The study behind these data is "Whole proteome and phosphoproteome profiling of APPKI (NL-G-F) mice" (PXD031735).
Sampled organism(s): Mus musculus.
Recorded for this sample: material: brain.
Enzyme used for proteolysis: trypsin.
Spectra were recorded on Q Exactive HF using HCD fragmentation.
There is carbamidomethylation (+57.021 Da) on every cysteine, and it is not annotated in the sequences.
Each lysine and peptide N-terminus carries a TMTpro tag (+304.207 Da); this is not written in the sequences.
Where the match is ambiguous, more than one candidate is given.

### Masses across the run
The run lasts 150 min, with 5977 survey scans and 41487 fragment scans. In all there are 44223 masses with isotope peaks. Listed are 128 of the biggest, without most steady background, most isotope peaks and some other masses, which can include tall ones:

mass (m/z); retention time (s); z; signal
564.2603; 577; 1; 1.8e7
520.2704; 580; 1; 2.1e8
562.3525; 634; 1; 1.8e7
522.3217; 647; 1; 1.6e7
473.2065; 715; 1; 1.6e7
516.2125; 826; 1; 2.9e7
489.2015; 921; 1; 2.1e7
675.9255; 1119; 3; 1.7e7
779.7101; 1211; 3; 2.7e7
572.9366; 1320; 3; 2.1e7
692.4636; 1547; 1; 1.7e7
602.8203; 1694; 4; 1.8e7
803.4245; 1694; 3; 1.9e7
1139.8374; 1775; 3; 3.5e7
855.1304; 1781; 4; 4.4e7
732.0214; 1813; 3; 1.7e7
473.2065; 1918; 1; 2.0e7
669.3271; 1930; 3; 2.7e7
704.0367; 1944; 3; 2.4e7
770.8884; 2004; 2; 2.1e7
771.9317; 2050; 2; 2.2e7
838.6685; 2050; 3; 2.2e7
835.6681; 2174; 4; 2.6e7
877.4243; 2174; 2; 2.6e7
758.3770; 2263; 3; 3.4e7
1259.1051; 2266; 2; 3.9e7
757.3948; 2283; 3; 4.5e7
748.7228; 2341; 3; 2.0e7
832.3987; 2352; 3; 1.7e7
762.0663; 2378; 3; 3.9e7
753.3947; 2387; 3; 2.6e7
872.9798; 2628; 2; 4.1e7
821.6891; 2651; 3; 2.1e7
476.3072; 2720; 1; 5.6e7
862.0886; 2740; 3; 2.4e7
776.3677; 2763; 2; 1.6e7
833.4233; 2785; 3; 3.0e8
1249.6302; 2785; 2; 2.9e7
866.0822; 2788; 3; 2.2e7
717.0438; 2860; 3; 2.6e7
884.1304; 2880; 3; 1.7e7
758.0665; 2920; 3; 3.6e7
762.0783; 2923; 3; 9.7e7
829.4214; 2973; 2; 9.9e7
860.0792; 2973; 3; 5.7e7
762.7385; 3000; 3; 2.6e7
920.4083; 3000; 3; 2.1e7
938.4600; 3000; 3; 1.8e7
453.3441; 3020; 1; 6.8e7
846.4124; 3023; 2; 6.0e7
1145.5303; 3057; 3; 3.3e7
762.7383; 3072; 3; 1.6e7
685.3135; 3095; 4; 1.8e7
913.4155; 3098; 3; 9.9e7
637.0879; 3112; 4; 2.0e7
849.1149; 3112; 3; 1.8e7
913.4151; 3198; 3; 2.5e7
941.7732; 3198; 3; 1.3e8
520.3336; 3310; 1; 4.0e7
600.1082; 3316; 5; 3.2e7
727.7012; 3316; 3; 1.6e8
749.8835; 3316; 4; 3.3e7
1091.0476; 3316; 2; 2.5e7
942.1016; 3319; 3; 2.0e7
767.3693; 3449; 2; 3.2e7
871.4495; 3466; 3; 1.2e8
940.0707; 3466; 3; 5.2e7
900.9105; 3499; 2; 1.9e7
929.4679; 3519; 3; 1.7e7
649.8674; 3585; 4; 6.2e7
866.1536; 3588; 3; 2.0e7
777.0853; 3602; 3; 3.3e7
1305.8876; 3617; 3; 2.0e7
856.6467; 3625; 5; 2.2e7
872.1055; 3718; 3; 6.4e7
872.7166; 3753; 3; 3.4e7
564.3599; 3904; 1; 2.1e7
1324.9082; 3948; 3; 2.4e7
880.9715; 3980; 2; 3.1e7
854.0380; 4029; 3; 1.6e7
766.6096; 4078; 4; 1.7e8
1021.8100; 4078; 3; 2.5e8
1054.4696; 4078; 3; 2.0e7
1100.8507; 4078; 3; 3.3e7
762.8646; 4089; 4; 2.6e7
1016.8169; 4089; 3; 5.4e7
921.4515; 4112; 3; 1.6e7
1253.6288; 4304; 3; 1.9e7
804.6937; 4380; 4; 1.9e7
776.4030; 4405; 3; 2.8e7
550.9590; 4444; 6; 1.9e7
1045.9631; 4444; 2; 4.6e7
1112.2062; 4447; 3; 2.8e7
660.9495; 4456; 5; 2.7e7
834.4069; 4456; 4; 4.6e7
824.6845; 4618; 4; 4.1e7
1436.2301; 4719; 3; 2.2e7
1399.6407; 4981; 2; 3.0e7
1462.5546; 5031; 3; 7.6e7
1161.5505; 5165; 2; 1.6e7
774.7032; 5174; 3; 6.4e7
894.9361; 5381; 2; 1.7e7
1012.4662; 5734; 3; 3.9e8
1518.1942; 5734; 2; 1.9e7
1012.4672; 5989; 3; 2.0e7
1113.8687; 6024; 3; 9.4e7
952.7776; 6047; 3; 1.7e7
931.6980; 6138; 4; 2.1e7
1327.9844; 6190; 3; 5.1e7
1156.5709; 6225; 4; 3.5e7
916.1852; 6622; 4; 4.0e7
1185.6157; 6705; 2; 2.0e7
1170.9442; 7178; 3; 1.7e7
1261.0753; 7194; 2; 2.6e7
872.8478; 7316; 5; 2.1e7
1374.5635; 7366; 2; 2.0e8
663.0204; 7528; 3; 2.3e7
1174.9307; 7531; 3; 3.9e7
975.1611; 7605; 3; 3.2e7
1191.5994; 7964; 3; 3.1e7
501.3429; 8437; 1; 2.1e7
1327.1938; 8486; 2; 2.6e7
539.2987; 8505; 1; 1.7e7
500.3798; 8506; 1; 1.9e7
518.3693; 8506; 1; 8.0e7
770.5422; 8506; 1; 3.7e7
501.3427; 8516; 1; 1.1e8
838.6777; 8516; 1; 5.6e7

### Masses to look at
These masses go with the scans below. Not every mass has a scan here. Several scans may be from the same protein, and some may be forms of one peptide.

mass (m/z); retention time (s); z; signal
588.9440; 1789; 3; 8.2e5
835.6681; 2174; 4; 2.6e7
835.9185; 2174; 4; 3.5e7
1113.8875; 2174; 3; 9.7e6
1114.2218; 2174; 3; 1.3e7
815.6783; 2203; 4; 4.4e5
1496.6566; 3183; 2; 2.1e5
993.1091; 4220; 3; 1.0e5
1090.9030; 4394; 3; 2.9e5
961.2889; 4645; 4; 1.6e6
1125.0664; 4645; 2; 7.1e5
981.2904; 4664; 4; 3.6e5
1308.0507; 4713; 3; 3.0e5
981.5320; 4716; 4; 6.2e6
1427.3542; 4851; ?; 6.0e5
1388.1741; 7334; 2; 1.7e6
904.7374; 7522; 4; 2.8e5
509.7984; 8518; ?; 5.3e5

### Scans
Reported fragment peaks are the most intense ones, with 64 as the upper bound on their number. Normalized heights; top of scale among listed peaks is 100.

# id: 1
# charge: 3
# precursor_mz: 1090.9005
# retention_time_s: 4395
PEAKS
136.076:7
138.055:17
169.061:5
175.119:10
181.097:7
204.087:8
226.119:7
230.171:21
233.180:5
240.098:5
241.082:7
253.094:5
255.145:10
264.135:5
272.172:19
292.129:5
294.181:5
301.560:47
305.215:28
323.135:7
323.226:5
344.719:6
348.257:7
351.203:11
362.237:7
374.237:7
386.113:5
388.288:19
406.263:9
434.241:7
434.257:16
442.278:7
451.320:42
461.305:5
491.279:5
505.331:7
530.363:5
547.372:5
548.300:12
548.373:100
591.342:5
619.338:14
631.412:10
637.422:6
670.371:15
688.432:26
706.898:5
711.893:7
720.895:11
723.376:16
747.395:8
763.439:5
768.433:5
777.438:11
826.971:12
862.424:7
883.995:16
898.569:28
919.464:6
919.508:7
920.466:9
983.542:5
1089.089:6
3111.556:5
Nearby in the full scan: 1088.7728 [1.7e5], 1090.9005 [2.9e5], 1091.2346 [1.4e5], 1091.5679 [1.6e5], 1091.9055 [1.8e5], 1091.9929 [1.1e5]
Marked peaks: tag ion at 305.22, y4-98^2 at 344.72, a1 at 406.26, b1 at 434.26, y1 at 451.32, y2-18 at 530.36, y2 at 548.37, y3-98 at 631.41, b6^2 at 670.37, y4-98 at 688.43, b7-18^2 at 711.89, b7^2 at 720.90, b8-18^2 at 768.43, b8^2 at 777.44, b9^2 at 826.97, b10^2 at 884.00, y6-98 at 898.57, b11^2 at 919.51, b12^2 at 983.54, b14-98^2 at 1089.09
Shortlist:
  EEQKSETLVNAQQT(+79.97)PLGT(+79.97)PK (very strong, 99%)
From: Paralemmin-1 (Palm, Q9Z0P4)

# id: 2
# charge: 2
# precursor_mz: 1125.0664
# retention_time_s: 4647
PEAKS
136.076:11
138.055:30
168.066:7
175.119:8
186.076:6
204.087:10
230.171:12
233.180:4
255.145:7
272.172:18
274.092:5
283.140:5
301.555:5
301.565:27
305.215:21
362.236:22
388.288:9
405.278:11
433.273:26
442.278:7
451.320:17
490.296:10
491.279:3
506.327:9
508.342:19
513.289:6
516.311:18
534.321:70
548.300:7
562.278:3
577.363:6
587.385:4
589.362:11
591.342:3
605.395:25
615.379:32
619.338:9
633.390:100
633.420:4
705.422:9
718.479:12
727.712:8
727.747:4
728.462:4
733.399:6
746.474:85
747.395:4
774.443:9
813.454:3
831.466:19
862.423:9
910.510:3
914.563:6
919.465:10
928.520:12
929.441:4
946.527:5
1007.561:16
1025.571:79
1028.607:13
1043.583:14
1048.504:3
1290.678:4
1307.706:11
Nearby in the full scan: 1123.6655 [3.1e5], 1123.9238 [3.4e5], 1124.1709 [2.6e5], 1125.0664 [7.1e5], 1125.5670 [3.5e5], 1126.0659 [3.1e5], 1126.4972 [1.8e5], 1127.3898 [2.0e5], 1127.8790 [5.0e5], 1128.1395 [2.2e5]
Marked peaks: int PAN at 283.14, tag ion at 305.22, b1 at 362.24, a2 at 405.28, b2 at 433.27, y1 at 451.32, a3 at 506.33, y2 at 508.34, b3-18 at 516.31, b3 at 534.32, y9-98^2 at 562.28, y3-98 at 577.36, a4 at 605.40, b4-18 at 615.38, b4 at 633.39, y5-98 at 705.42, a5 at 718.48, b5-18 at 728.46, b5 at 746.47, b7 at 914.56, y7-98 at 929.44, b8 at 1028.61
Shortlist:
  GATVLPANPPGS(+79.97)AGS(+79.97)GK (very strong, 99%)
From: Oxysterol-binding protein 1 (Osbp, Q3B7Z2)

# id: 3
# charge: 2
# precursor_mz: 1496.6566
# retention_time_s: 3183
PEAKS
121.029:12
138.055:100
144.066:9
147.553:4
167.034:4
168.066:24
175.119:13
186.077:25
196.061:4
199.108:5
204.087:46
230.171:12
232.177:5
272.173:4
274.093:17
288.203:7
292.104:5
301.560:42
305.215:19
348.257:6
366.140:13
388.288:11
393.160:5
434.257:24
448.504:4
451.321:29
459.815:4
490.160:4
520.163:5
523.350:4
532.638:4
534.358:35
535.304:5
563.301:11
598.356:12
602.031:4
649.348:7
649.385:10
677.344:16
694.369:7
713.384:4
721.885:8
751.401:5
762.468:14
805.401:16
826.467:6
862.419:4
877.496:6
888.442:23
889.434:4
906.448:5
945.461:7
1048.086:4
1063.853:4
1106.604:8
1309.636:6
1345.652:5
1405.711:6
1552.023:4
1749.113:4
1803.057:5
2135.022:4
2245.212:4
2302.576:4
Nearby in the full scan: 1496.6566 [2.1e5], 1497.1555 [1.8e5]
Marked peaks: tag ion at 305.22, b1 at 434.26, y1 at 451.32, y2-64 at 534.36, a2 at 535.30, b2 at 563.30, y2 at 598.36, a3 at 649.35, y3-64 at 649.39, b3 at 677.34, y3 at 713.38, y4-64 at 762.47, b4 at 805.40, y4 at 826.47, y5-64 at 877.50, b5-18 at 888.44, b5 at 906.45, b6-18 at 945.46, b10-98 at 1345.65
Shortlist:
  EENQTGPTTT(+79.97)PSDT(+79.97)QDLDM(+15.99)K (very weak, 25%)
  EENQTGPTTT(+79.97)PS(+79.97)DTQDLDM(+15.99)K (very weak, 15%)
  EENQTGPTT(+79.97)TPSDT(+79.97)QDLDM(+15.99)K (very weak, 10%)
  EENQTGPTT(+79.97)TPS(+79.97)DTQDLDM(+15.99)K (very weak, 10%)
From: Paralemmin-1 (Palm, Q9Z0P4), if the peptide is right

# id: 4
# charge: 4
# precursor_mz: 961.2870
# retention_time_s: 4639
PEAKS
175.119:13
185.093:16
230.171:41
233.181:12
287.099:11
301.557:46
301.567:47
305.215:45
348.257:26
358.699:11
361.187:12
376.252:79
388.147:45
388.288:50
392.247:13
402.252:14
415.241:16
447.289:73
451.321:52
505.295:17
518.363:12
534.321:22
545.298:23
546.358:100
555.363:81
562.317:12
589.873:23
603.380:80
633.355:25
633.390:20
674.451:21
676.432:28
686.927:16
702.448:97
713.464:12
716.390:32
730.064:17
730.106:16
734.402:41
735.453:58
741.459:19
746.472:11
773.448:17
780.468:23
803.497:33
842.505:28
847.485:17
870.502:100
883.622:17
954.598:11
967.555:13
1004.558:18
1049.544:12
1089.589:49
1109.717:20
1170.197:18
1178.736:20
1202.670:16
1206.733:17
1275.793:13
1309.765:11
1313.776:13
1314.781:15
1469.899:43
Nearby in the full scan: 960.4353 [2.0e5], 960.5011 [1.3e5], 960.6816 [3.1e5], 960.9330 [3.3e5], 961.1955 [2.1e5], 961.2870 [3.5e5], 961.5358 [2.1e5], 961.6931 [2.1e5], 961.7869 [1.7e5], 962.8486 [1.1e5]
Marked peaks: int GND at 287.10, tag ion at 305.22, a1 at 348.26, b1 at 376.25, int TGND at 388.15, b2 at 447.29, y1 at 451.32, a3 at 518.36, b3 at 546.36, y4^2 at 555.36, y5-98^2 at 589.87, b4 at 603.38, a5 at 674.45, y7-98^2 at 686.93, b5 at 702.45, y8-98^2 at 735.45, int PPNK at 741.46, int PNKE at 773.45, b6 at 803.50, b7-18 at 842.51, int PPNKE at 870.50, y2 at 883.62, int PPNKEP at 967.56, b9 at 1089.59, y4 at 1109.72, y13-98^2 at 1170.20, y5-98 at 1178.74, b10 at 1202.67, y6-98 at 1275.79, y8-98 at 1469.90
Shortlist:
  AAVGVTGNDITTPPNKEPPPS(+79.97)PEKK picked at isotope +1 (very strong, 99%)
From: Microtubule-associated protein 4 (Map4, P27546)

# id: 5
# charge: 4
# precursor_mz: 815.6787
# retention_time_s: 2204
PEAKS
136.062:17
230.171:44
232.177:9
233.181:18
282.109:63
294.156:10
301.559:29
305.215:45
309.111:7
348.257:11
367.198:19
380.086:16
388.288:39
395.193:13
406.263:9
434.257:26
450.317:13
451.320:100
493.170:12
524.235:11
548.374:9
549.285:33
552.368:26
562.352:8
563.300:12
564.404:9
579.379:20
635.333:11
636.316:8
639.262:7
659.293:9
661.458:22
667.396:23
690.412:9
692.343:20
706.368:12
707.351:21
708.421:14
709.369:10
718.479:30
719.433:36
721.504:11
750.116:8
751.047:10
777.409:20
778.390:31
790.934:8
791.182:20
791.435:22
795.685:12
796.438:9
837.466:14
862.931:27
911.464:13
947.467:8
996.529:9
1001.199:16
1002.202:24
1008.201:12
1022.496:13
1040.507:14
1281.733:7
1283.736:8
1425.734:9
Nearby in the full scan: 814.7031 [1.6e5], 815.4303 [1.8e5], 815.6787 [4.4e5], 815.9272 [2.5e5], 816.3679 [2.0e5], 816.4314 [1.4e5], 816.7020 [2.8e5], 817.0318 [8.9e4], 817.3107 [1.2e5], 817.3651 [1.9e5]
Marked peaks: tag ion at 305.22, a1 at 406.26, b1 at 434.26, y1 at 451.32, b2 at 549.29, y2-17 at 562.35, y2 at 579.38, b3 at 636.32, y3-18 at 690.41, b4 at 707.35, y3 at 708.42, y7^2 at 719.43, b5 at 778.39, parent-98^4 at 791.18, parent-98^4 iso1 at 791.44, y4 at 837.47, b15-98^2 at 862.93, b16-98^2 at 911.46
Shortlist:
  EN(+0.98)SAAPSPGRPQS(+79.97)ASPAKEEQK (moderate, 75%)
  ENSAAPS(+79.97)PGRPQSASPAKEEQK picked at isotope +1 (very weak, 10%)
  ENSAAPSPGRPQSAS(+79.97)PAKEEQK picked at isotope +1 (very weak, 5%)
From: Paralemmin-1 (Palm, Q9Z0P4)

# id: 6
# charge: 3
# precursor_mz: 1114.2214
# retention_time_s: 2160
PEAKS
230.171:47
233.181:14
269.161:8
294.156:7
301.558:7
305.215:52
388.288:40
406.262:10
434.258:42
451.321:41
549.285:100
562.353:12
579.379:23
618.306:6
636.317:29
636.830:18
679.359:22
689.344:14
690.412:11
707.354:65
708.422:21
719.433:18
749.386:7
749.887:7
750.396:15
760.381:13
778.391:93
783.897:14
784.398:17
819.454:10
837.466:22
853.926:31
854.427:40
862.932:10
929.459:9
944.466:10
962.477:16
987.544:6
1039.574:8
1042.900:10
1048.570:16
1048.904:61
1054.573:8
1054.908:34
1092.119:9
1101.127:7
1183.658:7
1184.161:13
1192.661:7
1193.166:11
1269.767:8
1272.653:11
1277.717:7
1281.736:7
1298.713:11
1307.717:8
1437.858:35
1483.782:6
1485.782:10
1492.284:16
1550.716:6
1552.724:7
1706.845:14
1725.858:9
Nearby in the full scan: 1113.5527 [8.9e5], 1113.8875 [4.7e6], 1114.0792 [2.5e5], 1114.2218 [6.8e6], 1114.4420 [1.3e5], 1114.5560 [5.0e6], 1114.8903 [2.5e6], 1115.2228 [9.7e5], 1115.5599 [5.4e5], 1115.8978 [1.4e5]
Marked peaks: tag ion at 305.22, a1 at 406.26, b1 at 434.26, y1 at 451.32, b2 at 549.29, y2-17 at 562.35, y2 at 579.38, b3-98 at 618.31, b4-98 at 689.34, y3-18 at 690.41, y3 at 708.42, y7^2 at 719.43, b5-98 at 760.38, y4-18 at 819.45, y4 at 837.47, int PAKEEQ at 987.54, y17-98^2 at 1192.66, y17-98^2 iso1 at 1193.17, y5 at 1269.77, y7 at 1437.86
Shortlist:
  EN(+0.98)S(+79.97)AAPS(+79.97)PGRPQSASPAKEEQK picked at isotope +1 (strong, 90%)
From: Paralemmin-1 (Palm, Q9Z0P4)

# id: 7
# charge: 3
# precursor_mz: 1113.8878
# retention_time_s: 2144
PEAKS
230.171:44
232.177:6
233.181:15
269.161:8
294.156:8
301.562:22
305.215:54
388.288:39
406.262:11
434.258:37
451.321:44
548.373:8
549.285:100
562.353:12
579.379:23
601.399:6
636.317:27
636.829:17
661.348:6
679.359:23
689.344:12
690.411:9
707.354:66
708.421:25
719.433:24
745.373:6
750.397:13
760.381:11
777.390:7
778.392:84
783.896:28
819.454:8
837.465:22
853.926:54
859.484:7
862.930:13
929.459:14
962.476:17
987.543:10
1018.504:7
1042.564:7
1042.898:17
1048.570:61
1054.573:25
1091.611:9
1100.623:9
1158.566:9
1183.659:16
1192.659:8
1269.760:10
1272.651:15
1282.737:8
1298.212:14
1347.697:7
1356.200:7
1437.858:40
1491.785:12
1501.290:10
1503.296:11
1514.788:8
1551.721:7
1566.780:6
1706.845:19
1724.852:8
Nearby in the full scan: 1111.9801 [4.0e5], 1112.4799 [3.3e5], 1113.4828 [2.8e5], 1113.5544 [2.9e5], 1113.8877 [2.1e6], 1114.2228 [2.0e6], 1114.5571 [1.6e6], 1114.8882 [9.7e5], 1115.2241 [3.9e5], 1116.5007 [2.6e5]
Marked peaks: tag ion at 305.22, a1 at 406.26, b1 at 434.26, y1 at 451.32, b2 at 549.29, y2-17 at 562.35, y2 at 579.38, int PAK at 601.40, b4-98 at 689.34, y3-18 at 690.41, y3 at 708.42, y7^2 at 719.43, b5-98 at 760.38, y4-18 at 819.45, y4 at 837.47, int PAKEE at 859.48, int PAKEEQ at 987.54, y15-18^2 at 1100.62, y17-98^2 at 1192.66, y5 at 1269.76, y7 at 1437.86
Shortlist:
  EN(+0.98)S(+79.97)AAPS(+79.97)PGRPQSASPAKEEQK (strong, 90%)
From: Paralemmin-1 (Palm, Q9Z0P4)

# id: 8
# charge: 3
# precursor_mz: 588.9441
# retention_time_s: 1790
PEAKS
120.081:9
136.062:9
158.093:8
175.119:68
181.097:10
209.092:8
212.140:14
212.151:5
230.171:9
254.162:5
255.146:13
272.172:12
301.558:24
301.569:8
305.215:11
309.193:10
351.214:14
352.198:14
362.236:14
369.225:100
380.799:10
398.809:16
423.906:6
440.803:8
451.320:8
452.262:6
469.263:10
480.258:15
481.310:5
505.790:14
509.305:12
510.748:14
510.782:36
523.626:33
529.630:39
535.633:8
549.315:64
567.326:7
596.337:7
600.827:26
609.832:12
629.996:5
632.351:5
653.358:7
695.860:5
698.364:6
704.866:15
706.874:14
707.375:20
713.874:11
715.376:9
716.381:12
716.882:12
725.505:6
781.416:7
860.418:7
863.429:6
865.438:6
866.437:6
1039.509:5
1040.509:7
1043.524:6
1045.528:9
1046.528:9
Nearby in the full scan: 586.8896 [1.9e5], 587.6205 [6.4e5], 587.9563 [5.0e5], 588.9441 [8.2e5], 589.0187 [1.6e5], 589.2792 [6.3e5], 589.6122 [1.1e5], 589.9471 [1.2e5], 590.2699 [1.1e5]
Marked peaks: imm. F at 120.08, y1-17 at 158.09, y1 at 175.12, y2-18 at 254.16, y2-17 at 255.15, y2 at 272.17, tag ion at 305.22, y3-18 at 351.21, y3-17 at 352.20, b1 at 362.24, y3 at 369.23, y4-98 at 452.26, b6^2 at 469.26, a2 at 481.31, b2 at 509.31, b7-98^2 at 510.78, y5-98 at 549.32, b3 at 596.34, b4 at 653.36, b5 at 781.42
Shortlist:
  GFSGQRT(+79.97)PT(+79.97)PPR (very strong, 99%)
From: Rootletin (Crocc, Q8CJ40)

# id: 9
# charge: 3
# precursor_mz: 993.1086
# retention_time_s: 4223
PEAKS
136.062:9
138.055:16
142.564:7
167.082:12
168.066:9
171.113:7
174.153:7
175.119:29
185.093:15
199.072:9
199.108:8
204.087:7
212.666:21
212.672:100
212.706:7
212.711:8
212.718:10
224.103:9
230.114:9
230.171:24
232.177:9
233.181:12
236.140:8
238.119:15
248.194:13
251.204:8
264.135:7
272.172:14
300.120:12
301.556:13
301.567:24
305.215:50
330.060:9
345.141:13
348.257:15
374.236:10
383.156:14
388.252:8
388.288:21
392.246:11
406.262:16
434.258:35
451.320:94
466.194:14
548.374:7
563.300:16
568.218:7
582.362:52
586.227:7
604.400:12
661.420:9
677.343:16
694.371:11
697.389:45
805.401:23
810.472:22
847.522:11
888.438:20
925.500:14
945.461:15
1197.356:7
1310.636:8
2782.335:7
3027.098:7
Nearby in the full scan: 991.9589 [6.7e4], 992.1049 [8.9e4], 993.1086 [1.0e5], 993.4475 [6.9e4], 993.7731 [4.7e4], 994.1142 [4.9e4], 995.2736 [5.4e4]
Marked peaks: int PSD at 300.12, tag ion at 305.22, int DTQ at 345.14, a1 at 406.26, b1 at 434.26, y1 at 451.32, b2 at 563.30, y2 at 582.36, b3 at 677.34, y3 at 697.39, b4 at 805.40, y4 at 810.47, b5-98 at 888.44, y5 at 925.50, b6-98 at 945.46
Shortlist:
  EENQT(+79.97)GPTTT(+79.97)PSDTQDLDMK picked at isotope +1 (weak, 40%)
  EENQT(+79.97)GPTTTPS(+79.97)DTQDLDMK picked at isotope +1 (very weak, 5%)
  EENQTGPTT(+79.97)T(+79.97)PSDTQDLDMK picked at isotope +1 (very weak, 5%)
  EENQTGPT(+79.97)TT(+79.97)PSDTQDLDMK picked at isotope +1 (very weak, 5%)
From: Paralemmin-1 (Palm, Q9Z0P4), if the peptide is right

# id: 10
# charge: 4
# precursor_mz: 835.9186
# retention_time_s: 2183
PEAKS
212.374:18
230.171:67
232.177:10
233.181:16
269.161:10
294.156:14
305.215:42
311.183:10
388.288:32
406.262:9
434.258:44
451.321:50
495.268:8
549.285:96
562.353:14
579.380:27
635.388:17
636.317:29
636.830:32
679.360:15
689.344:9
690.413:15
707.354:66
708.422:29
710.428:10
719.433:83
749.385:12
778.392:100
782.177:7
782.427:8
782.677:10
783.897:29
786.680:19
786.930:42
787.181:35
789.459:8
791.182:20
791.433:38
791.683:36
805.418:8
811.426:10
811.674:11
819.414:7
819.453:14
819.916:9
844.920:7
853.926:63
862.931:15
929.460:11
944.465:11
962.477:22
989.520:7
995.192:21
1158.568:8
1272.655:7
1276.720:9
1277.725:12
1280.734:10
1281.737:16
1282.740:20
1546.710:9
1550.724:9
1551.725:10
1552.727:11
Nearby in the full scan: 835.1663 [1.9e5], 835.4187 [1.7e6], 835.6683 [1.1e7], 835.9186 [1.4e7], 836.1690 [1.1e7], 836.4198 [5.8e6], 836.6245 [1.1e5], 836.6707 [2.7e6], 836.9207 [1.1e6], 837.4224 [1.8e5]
Marked peaks: tag ion at 305.22, int PGR at 311.18, a1 at 406.26, b1 at 434.26, y1 at 451.32, b2 at 549.29, y2-17 at 562.35, y2 at 579.38, y5^2 at 635.39, b4-98 at 689.34, y3-18 at 690.41, y3 at 708.42, y7-18^2 at 710.43, y7^2 at 719.43, y9-18^2 at 789.46, y4-18 at 819.45
Shortlist:
  EN(+0.98)S(+79.97)AAPS(+79.97)PGRPQSASPAKEEQK picked at isotope +1 (strong, 90%)
From: Paralemmin-1 (Palm, Q9Z0P4)

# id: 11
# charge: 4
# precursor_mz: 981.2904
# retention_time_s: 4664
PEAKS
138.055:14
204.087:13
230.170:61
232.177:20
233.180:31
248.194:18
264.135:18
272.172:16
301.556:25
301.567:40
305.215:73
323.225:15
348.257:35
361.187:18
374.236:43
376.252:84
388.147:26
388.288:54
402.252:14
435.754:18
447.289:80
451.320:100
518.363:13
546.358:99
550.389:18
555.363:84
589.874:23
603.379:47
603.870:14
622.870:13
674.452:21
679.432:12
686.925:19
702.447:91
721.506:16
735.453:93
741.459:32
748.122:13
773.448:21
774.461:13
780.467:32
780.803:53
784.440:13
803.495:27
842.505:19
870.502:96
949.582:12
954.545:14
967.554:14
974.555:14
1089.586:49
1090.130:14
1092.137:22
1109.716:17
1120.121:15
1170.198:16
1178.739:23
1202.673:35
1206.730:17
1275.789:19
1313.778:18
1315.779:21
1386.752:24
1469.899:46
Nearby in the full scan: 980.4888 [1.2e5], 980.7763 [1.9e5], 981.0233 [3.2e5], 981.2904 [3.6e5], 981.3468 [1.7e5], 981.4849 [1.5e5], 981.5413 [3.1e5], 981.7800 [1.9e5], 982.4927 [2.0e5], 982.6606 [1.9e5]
Marked peaks: tag ion at 305.22, a1 at 348.26, b1 at 376.25, int TGND at 388.15, b2 at 447.29, y1 at 451.32, a3 at 518.36, b3 at 546.36, y4^2 at 555.36, y5-98^2 at 589.87, b4 at 603.38, a5 at 674.45, y7-98^2 at 686.93, b5 at 702.45, y8-98^2 at 735.45, int PPNK at 741.46, int PNKE at 773.45, y8^2 at 784.44, b6 at 803.50, b7-18 at 842.51, int PPNKE at 870.50, int PPNKEP at 967.55, b8 at 974.56, b9 at 1089.59, y4 at 1109.72, y13-98^2 at 1170.20, y5-98 at 1178.74, b10 at 1202.67, y6-98 at 1275.79, b12-98 at 1386.75, y8-98 at 1469.90
Shortlist:
  AAVGVTGNDITT(+79.97)PPNKEPPPS(+79.97)PEKK picked at isotope +1 (moderate, 80%)
  AAVGVTGNDIT(+79.97)TPPNKEPPPS(+79.97)PEKK picked at isotope +1 (very weak, 10%)
From: Microtubule-associated protein 4 (Map4, P27546)

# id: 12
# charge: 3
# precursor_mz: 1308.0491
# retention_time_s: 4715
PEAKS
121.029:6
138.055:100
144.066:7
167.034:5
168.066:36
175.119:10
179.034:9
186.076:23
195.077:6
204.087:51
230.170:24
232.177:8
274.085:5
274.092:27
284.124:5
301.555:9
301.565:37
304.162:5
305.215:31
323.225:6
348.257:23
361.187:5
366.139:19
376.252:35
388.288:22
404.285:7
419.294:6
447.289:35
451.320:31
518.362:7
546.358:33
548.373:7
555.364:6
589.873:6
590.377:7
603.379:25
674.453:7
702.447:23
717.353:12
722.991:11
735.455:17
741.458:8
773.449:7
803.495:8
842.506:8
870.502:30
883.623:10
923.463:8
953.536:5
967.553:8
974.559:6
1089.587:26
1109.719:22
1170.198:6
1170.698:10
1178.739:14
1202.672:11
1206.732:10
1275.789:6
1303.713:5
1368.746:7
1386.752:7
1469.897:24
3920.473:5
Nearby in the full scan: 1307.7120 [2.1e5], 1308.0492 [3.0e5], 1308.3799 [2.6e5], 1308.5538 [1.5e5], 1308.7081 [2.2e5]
Marked peaks: tag ion at 305.22, a1 at 348.26, b1 at 376.25, a2 at 419.29, b2 at 447.29, y1 at 451.32, a3 at 518.36, b3 at 546.36, y4^2 at 555.36, y5-98^2 at 589.87, y5-98^2 iso1 at 590.38, b4 at 603.38, a5 at 674.45, b5 at 702.45, y8-98^2 at 735.46, int PPNK at 741.46, int PNKE at 773.45, b6 at 803.50, b7-18 at 842.51, int PPNKE at 870.50, y2 at 883.62, int PS(+79.97)PEK at 923.46, int PPNKEP at 967.55, b8 at 974.56, b9 at 1089.59, y4 at 1109.72, y13-98^2 at 1170.20, y13-98^2 iso1 at 1170.70, y5-98 at 1178.74, b10 at 1202.67, y6-98 at 1275.79, b11 at 1303.71, b12-98 at 1386.75, y8-98 at 1469.90
Shortlist:
  AAVGVTGNDITT(+79.97)PPNKEPPPS(+79.97)PEKK picked at isotope +1 (strong, 85%)
From: Microtubule-associated protein 4 (Map4, P27546)

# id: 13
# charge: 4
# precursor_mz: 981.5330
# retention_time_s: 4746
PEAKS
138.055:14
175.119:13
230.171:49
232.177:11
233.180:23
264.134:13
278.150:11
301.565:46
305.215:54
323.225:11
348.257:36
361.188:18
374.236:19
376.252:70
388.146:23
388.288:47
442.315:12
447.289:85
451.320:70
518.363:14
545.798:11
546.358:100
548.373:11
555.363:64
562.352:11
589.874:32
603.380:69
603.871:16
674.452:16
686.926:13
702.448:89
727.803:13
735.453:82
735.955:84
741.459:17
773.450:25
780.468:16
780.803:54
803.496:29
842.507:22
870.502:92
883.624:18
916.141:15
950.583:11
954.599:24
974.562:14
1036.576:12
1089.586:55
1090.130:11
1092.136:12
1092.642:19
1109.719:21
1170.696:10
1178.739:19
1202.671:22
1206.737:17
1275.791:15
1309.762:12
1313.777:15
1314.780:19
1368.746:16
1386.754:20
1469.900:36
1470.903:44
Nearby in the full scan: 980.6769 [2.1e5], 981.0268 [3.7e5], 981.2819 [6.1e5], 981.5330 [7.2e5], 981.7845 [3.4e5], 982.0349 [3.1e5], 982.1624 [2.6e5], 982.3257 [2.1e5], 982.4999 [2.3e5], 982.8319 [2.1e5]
Marked peaks: tag ion at 305.22, a1 at 348.26, b1 at 376.25, int TGND at 388.15, y2^2 at 442.32, b2 at 447.29, y1 at 451.32, a3 at 518.36, b3 at 546.36, y4^2 at 555.36, int KE at 562.35, y5-98^2 at 589.87, b4 at 603.38, a5 at 674.45, y7-98^2 at 686.93, b5 at 702.45, y8-98^2 at 735.45, y8-98^2 iso1 at 735.96, int PPNK at 741.46, int PNKE at 773.45, b6 at 803.50, b7-18 at 842.51, int PPNKE at 870.50, y2 at 883.62, b8 at 974.56, b9 at 1089.59, y4 at 1109.72, y5-98 at 1178.74, b10 at 1202.67, y6-98 at 1275.79, b12-98 at 1386.75, y8-98 at 1469.90, y8-98 iso1 at 1470.90
Shortlist:
  AAVGVTGNDITT(+79.97)PPNKEPPPS(+79.97)PEKK picked at isotope +2 (moderate, 80%)
  AAVGVTGNDIT(+79.97)TPPNKEPPPS(+79.97)PEKK picked at isotope +2 (very weak, 15%)
From: Microtubule-associated protein 4 (Map4, P27546)

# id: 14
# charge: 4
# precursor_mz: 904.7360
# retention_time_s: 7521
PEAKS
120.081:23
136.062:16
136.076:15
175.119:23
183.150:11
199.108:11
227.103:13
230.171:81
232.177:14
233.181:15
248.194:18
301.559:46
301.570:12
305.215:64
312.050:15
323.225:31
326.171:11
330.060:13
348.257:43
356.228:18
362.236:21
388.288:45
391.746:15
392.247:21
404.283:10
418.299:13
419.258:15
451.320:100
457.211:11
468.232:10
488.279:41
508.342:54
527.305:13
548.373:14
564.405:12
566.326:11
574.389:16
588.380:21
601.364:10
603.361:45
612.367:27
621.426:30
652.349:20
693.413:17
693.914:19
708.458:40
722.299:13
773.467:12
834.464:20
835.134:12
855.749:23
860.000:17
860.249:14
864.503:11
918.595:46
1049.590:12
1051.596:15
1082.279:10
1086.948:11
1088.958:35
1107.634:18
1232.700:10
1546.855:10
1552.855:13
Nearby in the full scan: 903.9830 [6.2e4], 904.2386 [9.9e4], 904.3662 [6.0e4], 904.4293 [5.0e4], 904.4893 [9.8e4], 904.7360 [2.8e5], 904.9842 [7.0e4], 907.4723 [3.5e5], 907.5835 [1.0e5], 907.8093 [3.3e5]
Marked peaks: tag ion at 305.22, a1 at 348.26, b4^2 at 356.23, b5^2 at 391.75, y1 at 451.32, b8^2 at 527.31, b3 at 574.39, y2 at 588.38
Shortlist:
  AVVHAVDGIAENGIQPLS(+79.97)SSEVDELIHK (very weak, 10%)
  AVVHAVDGIAENGIQPLSS(+79.97)SEVDELIHK (very weak, 10%)
  AVVHAVDGIAENGIQPLSSS(+79.97)EVDELIHK (very weak, 10%)
From: a variant or close relative of Paralemmin-1 (Palm, Q9Z0P4), if the peptide is right

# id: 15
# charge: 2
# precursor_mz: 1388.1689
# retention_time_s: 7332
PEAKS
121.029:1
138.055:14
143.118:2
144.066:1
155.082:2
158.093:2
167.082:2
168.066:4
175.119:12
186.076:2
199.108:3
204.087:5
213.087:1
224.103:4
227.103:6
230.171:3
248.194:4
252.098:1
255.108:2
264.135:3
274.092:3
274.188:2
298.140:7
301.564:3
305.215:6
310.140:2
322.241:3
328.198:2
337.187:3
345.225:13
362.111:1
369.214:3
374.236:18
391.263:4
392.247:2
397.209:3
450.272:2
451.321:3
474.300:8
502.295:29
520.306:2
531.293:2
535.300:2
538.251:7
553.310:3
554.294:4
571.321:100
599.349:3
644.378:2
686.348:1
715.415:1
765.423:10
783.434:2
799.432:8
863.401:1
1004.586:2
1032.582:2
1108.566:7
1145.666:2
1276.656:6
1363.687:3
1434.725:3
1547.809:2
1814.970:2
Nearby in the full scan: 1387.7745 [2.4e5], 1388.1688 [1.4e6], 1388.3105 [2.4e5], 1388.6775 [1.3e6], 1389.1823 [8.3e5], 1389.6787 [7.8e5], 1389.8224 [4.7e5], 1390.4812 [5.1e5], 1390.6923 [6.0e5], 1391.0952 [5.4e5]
Marked peaks: int PG at 155.08, y1-17 at 158.09, y1 at 175.12, int PE-28 at 199.11, int PD at 213.09, int PE at 227.10, y2 at 274.19, int PEA at 298.14, tag ion at 305.22, int PPD at 310.14, y3-17 at 328.20, y3 at 345.23, int PPS(+79.97) at 362.11, int IASP at 369.21, int PEAV at 397.21, b2-98 at 502.30, int PPDLD at 538.25, y5-18 at 553.31, y5-17 at 554.29, y5 at 571.32, b3-98 at 599.35, y6 at 686.35, y7 at 799.43, b5-98 at 863.40, y10 at 1108.57, y12 at 1276.66, y13 at 1363.69, y14 at 1434.73, y15 at 1547.81, y18 at 1814.97
Shortlist:
  S(+79.97)QPPS(+79.97)PGLIASPAPPDLDPEAVR (very strong, 99%)
From: Rootletin (Crocc, Q8CJ40)

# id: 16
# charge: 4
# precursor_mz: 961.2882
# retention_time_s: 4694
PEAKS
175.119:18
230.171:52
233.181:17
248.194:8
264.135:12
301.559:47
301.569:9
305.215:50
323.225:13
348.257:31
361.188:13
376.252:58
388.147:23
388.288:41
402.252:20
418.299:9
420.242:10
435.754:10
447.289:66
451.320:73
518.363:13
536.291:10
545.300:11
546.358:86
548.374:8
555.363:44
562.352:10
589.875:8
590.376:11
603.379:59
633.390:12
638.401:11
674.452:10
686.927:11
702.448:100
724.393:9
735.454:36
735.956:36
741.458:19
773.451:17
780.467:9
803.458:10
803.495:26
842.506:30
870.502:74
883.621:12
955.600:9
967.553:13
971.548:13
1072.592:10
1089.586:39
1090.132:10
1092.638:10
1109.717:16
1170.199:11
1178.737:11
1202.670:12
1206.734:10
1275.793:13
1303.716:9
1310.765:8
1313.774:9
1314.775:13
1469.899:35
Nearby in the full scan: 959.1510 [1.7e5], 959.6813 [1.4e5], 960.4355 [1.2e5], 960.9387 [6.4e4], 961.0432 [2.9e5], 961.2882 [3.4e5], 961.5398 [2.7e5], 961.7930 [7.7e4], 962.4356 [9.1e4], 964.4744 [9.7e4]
Marked peaks: tag ion at 305.22, a1 at 348.26, b1 at 376.25, int TGND at 388.15, b2 at 447.29, y1 at 451.32, a3 at 518.36, b3 at 546.36, y4^2 at 555.36, int KE at 562.35, y5-98^2 at 589.88, y5-98^2 iso1 at 590.38, b4 at 603.38, y6-98^2 at 638.40, a5 at 674.45, y7-98^2 at 686.93, b5 at 702.45, y8-98^2 at 735.45, y8-98^2 iso1 at 735.96, int PPNK at 741.46, int PNKE at 773.45, b6 at 803.50, b7-18 at 842.51, int PPNKE at 870.50, y2 at 883.62, int PPNKEP at 967.55, b9 at 1089.59, y4 at 1109.72, y13-98^2 at 1170.20, y5-98 at 1178.74, b10 at 1202.67, y6-98 at 1275.79, b11 at 1303.72, y8-98 at 1469.90
Shortlist:
  AAVGVTGNDITTPPNKEPPPS(+79.97)PEKK picked at isotope +1 (very strong, 99%)
From: Microtubule-associated protein 4 (Map4, P27546)

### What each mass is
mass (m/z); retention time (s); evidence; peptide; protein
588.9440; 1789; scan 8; GFSGQRT(+79.97)PT(+79.97)PPR; Crocc
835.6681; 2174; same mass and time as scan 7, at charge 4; EN(+0.98)S(+79.97)AAPS(+79.97)PGRPQSASPAKEEQK; Palm
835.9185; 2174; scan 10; EN(+0.98)S(+79.97)AAPS(+79.97)PGRPQSASPAKEEQK picked at isotope +1; Palm
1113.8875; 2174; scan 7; EN(+0.98)S(+79.97)AAPS(+79.97)PGRPQSASPAKEEQK; Palm
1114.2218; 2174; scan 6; EN(+0.98)S(+79.97)AAPS(+79.97)PGRPQSASPAKEEQK picked at isotope +1; Palm
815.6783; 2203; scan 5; EN(+0.98)SAAPSPGRPQS(+79.97)ASPAKEEQK (modification uncertain); Palm
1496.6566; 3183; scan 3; EENQTGPTTT(+79.97)PSDT(+79.97)QDLDM(+15.99)K (only a guess); Palm, if the peptide is right
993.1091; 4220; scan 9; EENQT(+79.97)GPTTT(+79.97)PSDTQDLDMK picked at isotope +1 (only a guess); Palm, if the peptide is right
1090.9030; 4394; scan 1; EEQKSETLVNAQQT(+79.97)PLGT(+79.97)PK; Palm
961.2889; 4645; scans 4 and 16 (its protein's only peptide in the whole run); AAVGVTGNDITTPPNKEPPPS(+79.97)PEKK picked at isotope +1; Map4 (rests on one peptide)
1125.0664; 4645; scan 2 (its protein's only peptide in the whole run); GATVLPANPPGS(+79.97)AGS(+79.97)GK; Osbp (rests on one peptide)
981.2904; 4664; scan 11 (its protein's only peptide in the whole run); AAVGVTGNDITT(+79.97)PPNKEPPPS(+79.97)PEKK picked at isotope +1 (site uncertain); Map4 (rests on one peptide)
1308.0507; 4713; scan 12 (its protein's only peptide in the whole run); AAVGVTGNDITT(+79.97)PPNKEPPPS(+79.97)PEKK picked at isotope +1; Map4 (rests on one peptide)
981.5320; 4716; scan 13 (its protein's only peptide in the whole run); AAVGVTGNDITT(+79.97)PPNKEPPPS(+79.97)PEKK picked at isotope +2 (site uncertain); Map4 (rests on one peptide)
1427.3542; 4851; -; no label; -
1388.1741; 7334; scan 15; S(+79.97)QPPS(+79.97)PGLIASPAPPDLDPEAVR; Crocc
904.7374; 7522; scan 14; AVVHAVDGIAENGIQPLS(+79.97)SSEVDELIHK (only a guess); a variant or close relative of Palm, if the peptide is right
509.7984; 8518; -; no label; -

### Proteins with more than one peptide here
- Scans 1, 5, 6, 7 and 10: 2 peptides of Paralemmin-1 (Palm, Q9Z0P4). These scans cover residues 110-147 of its 383 residues. Scans 3, 9 and 14 may belong here too.
- Scans 8 and 15: 2 peptides of Rootletin (Crocc, Q8CJ40). These scans cover residues 488-499 and 1479-1501 of its 2009 residues.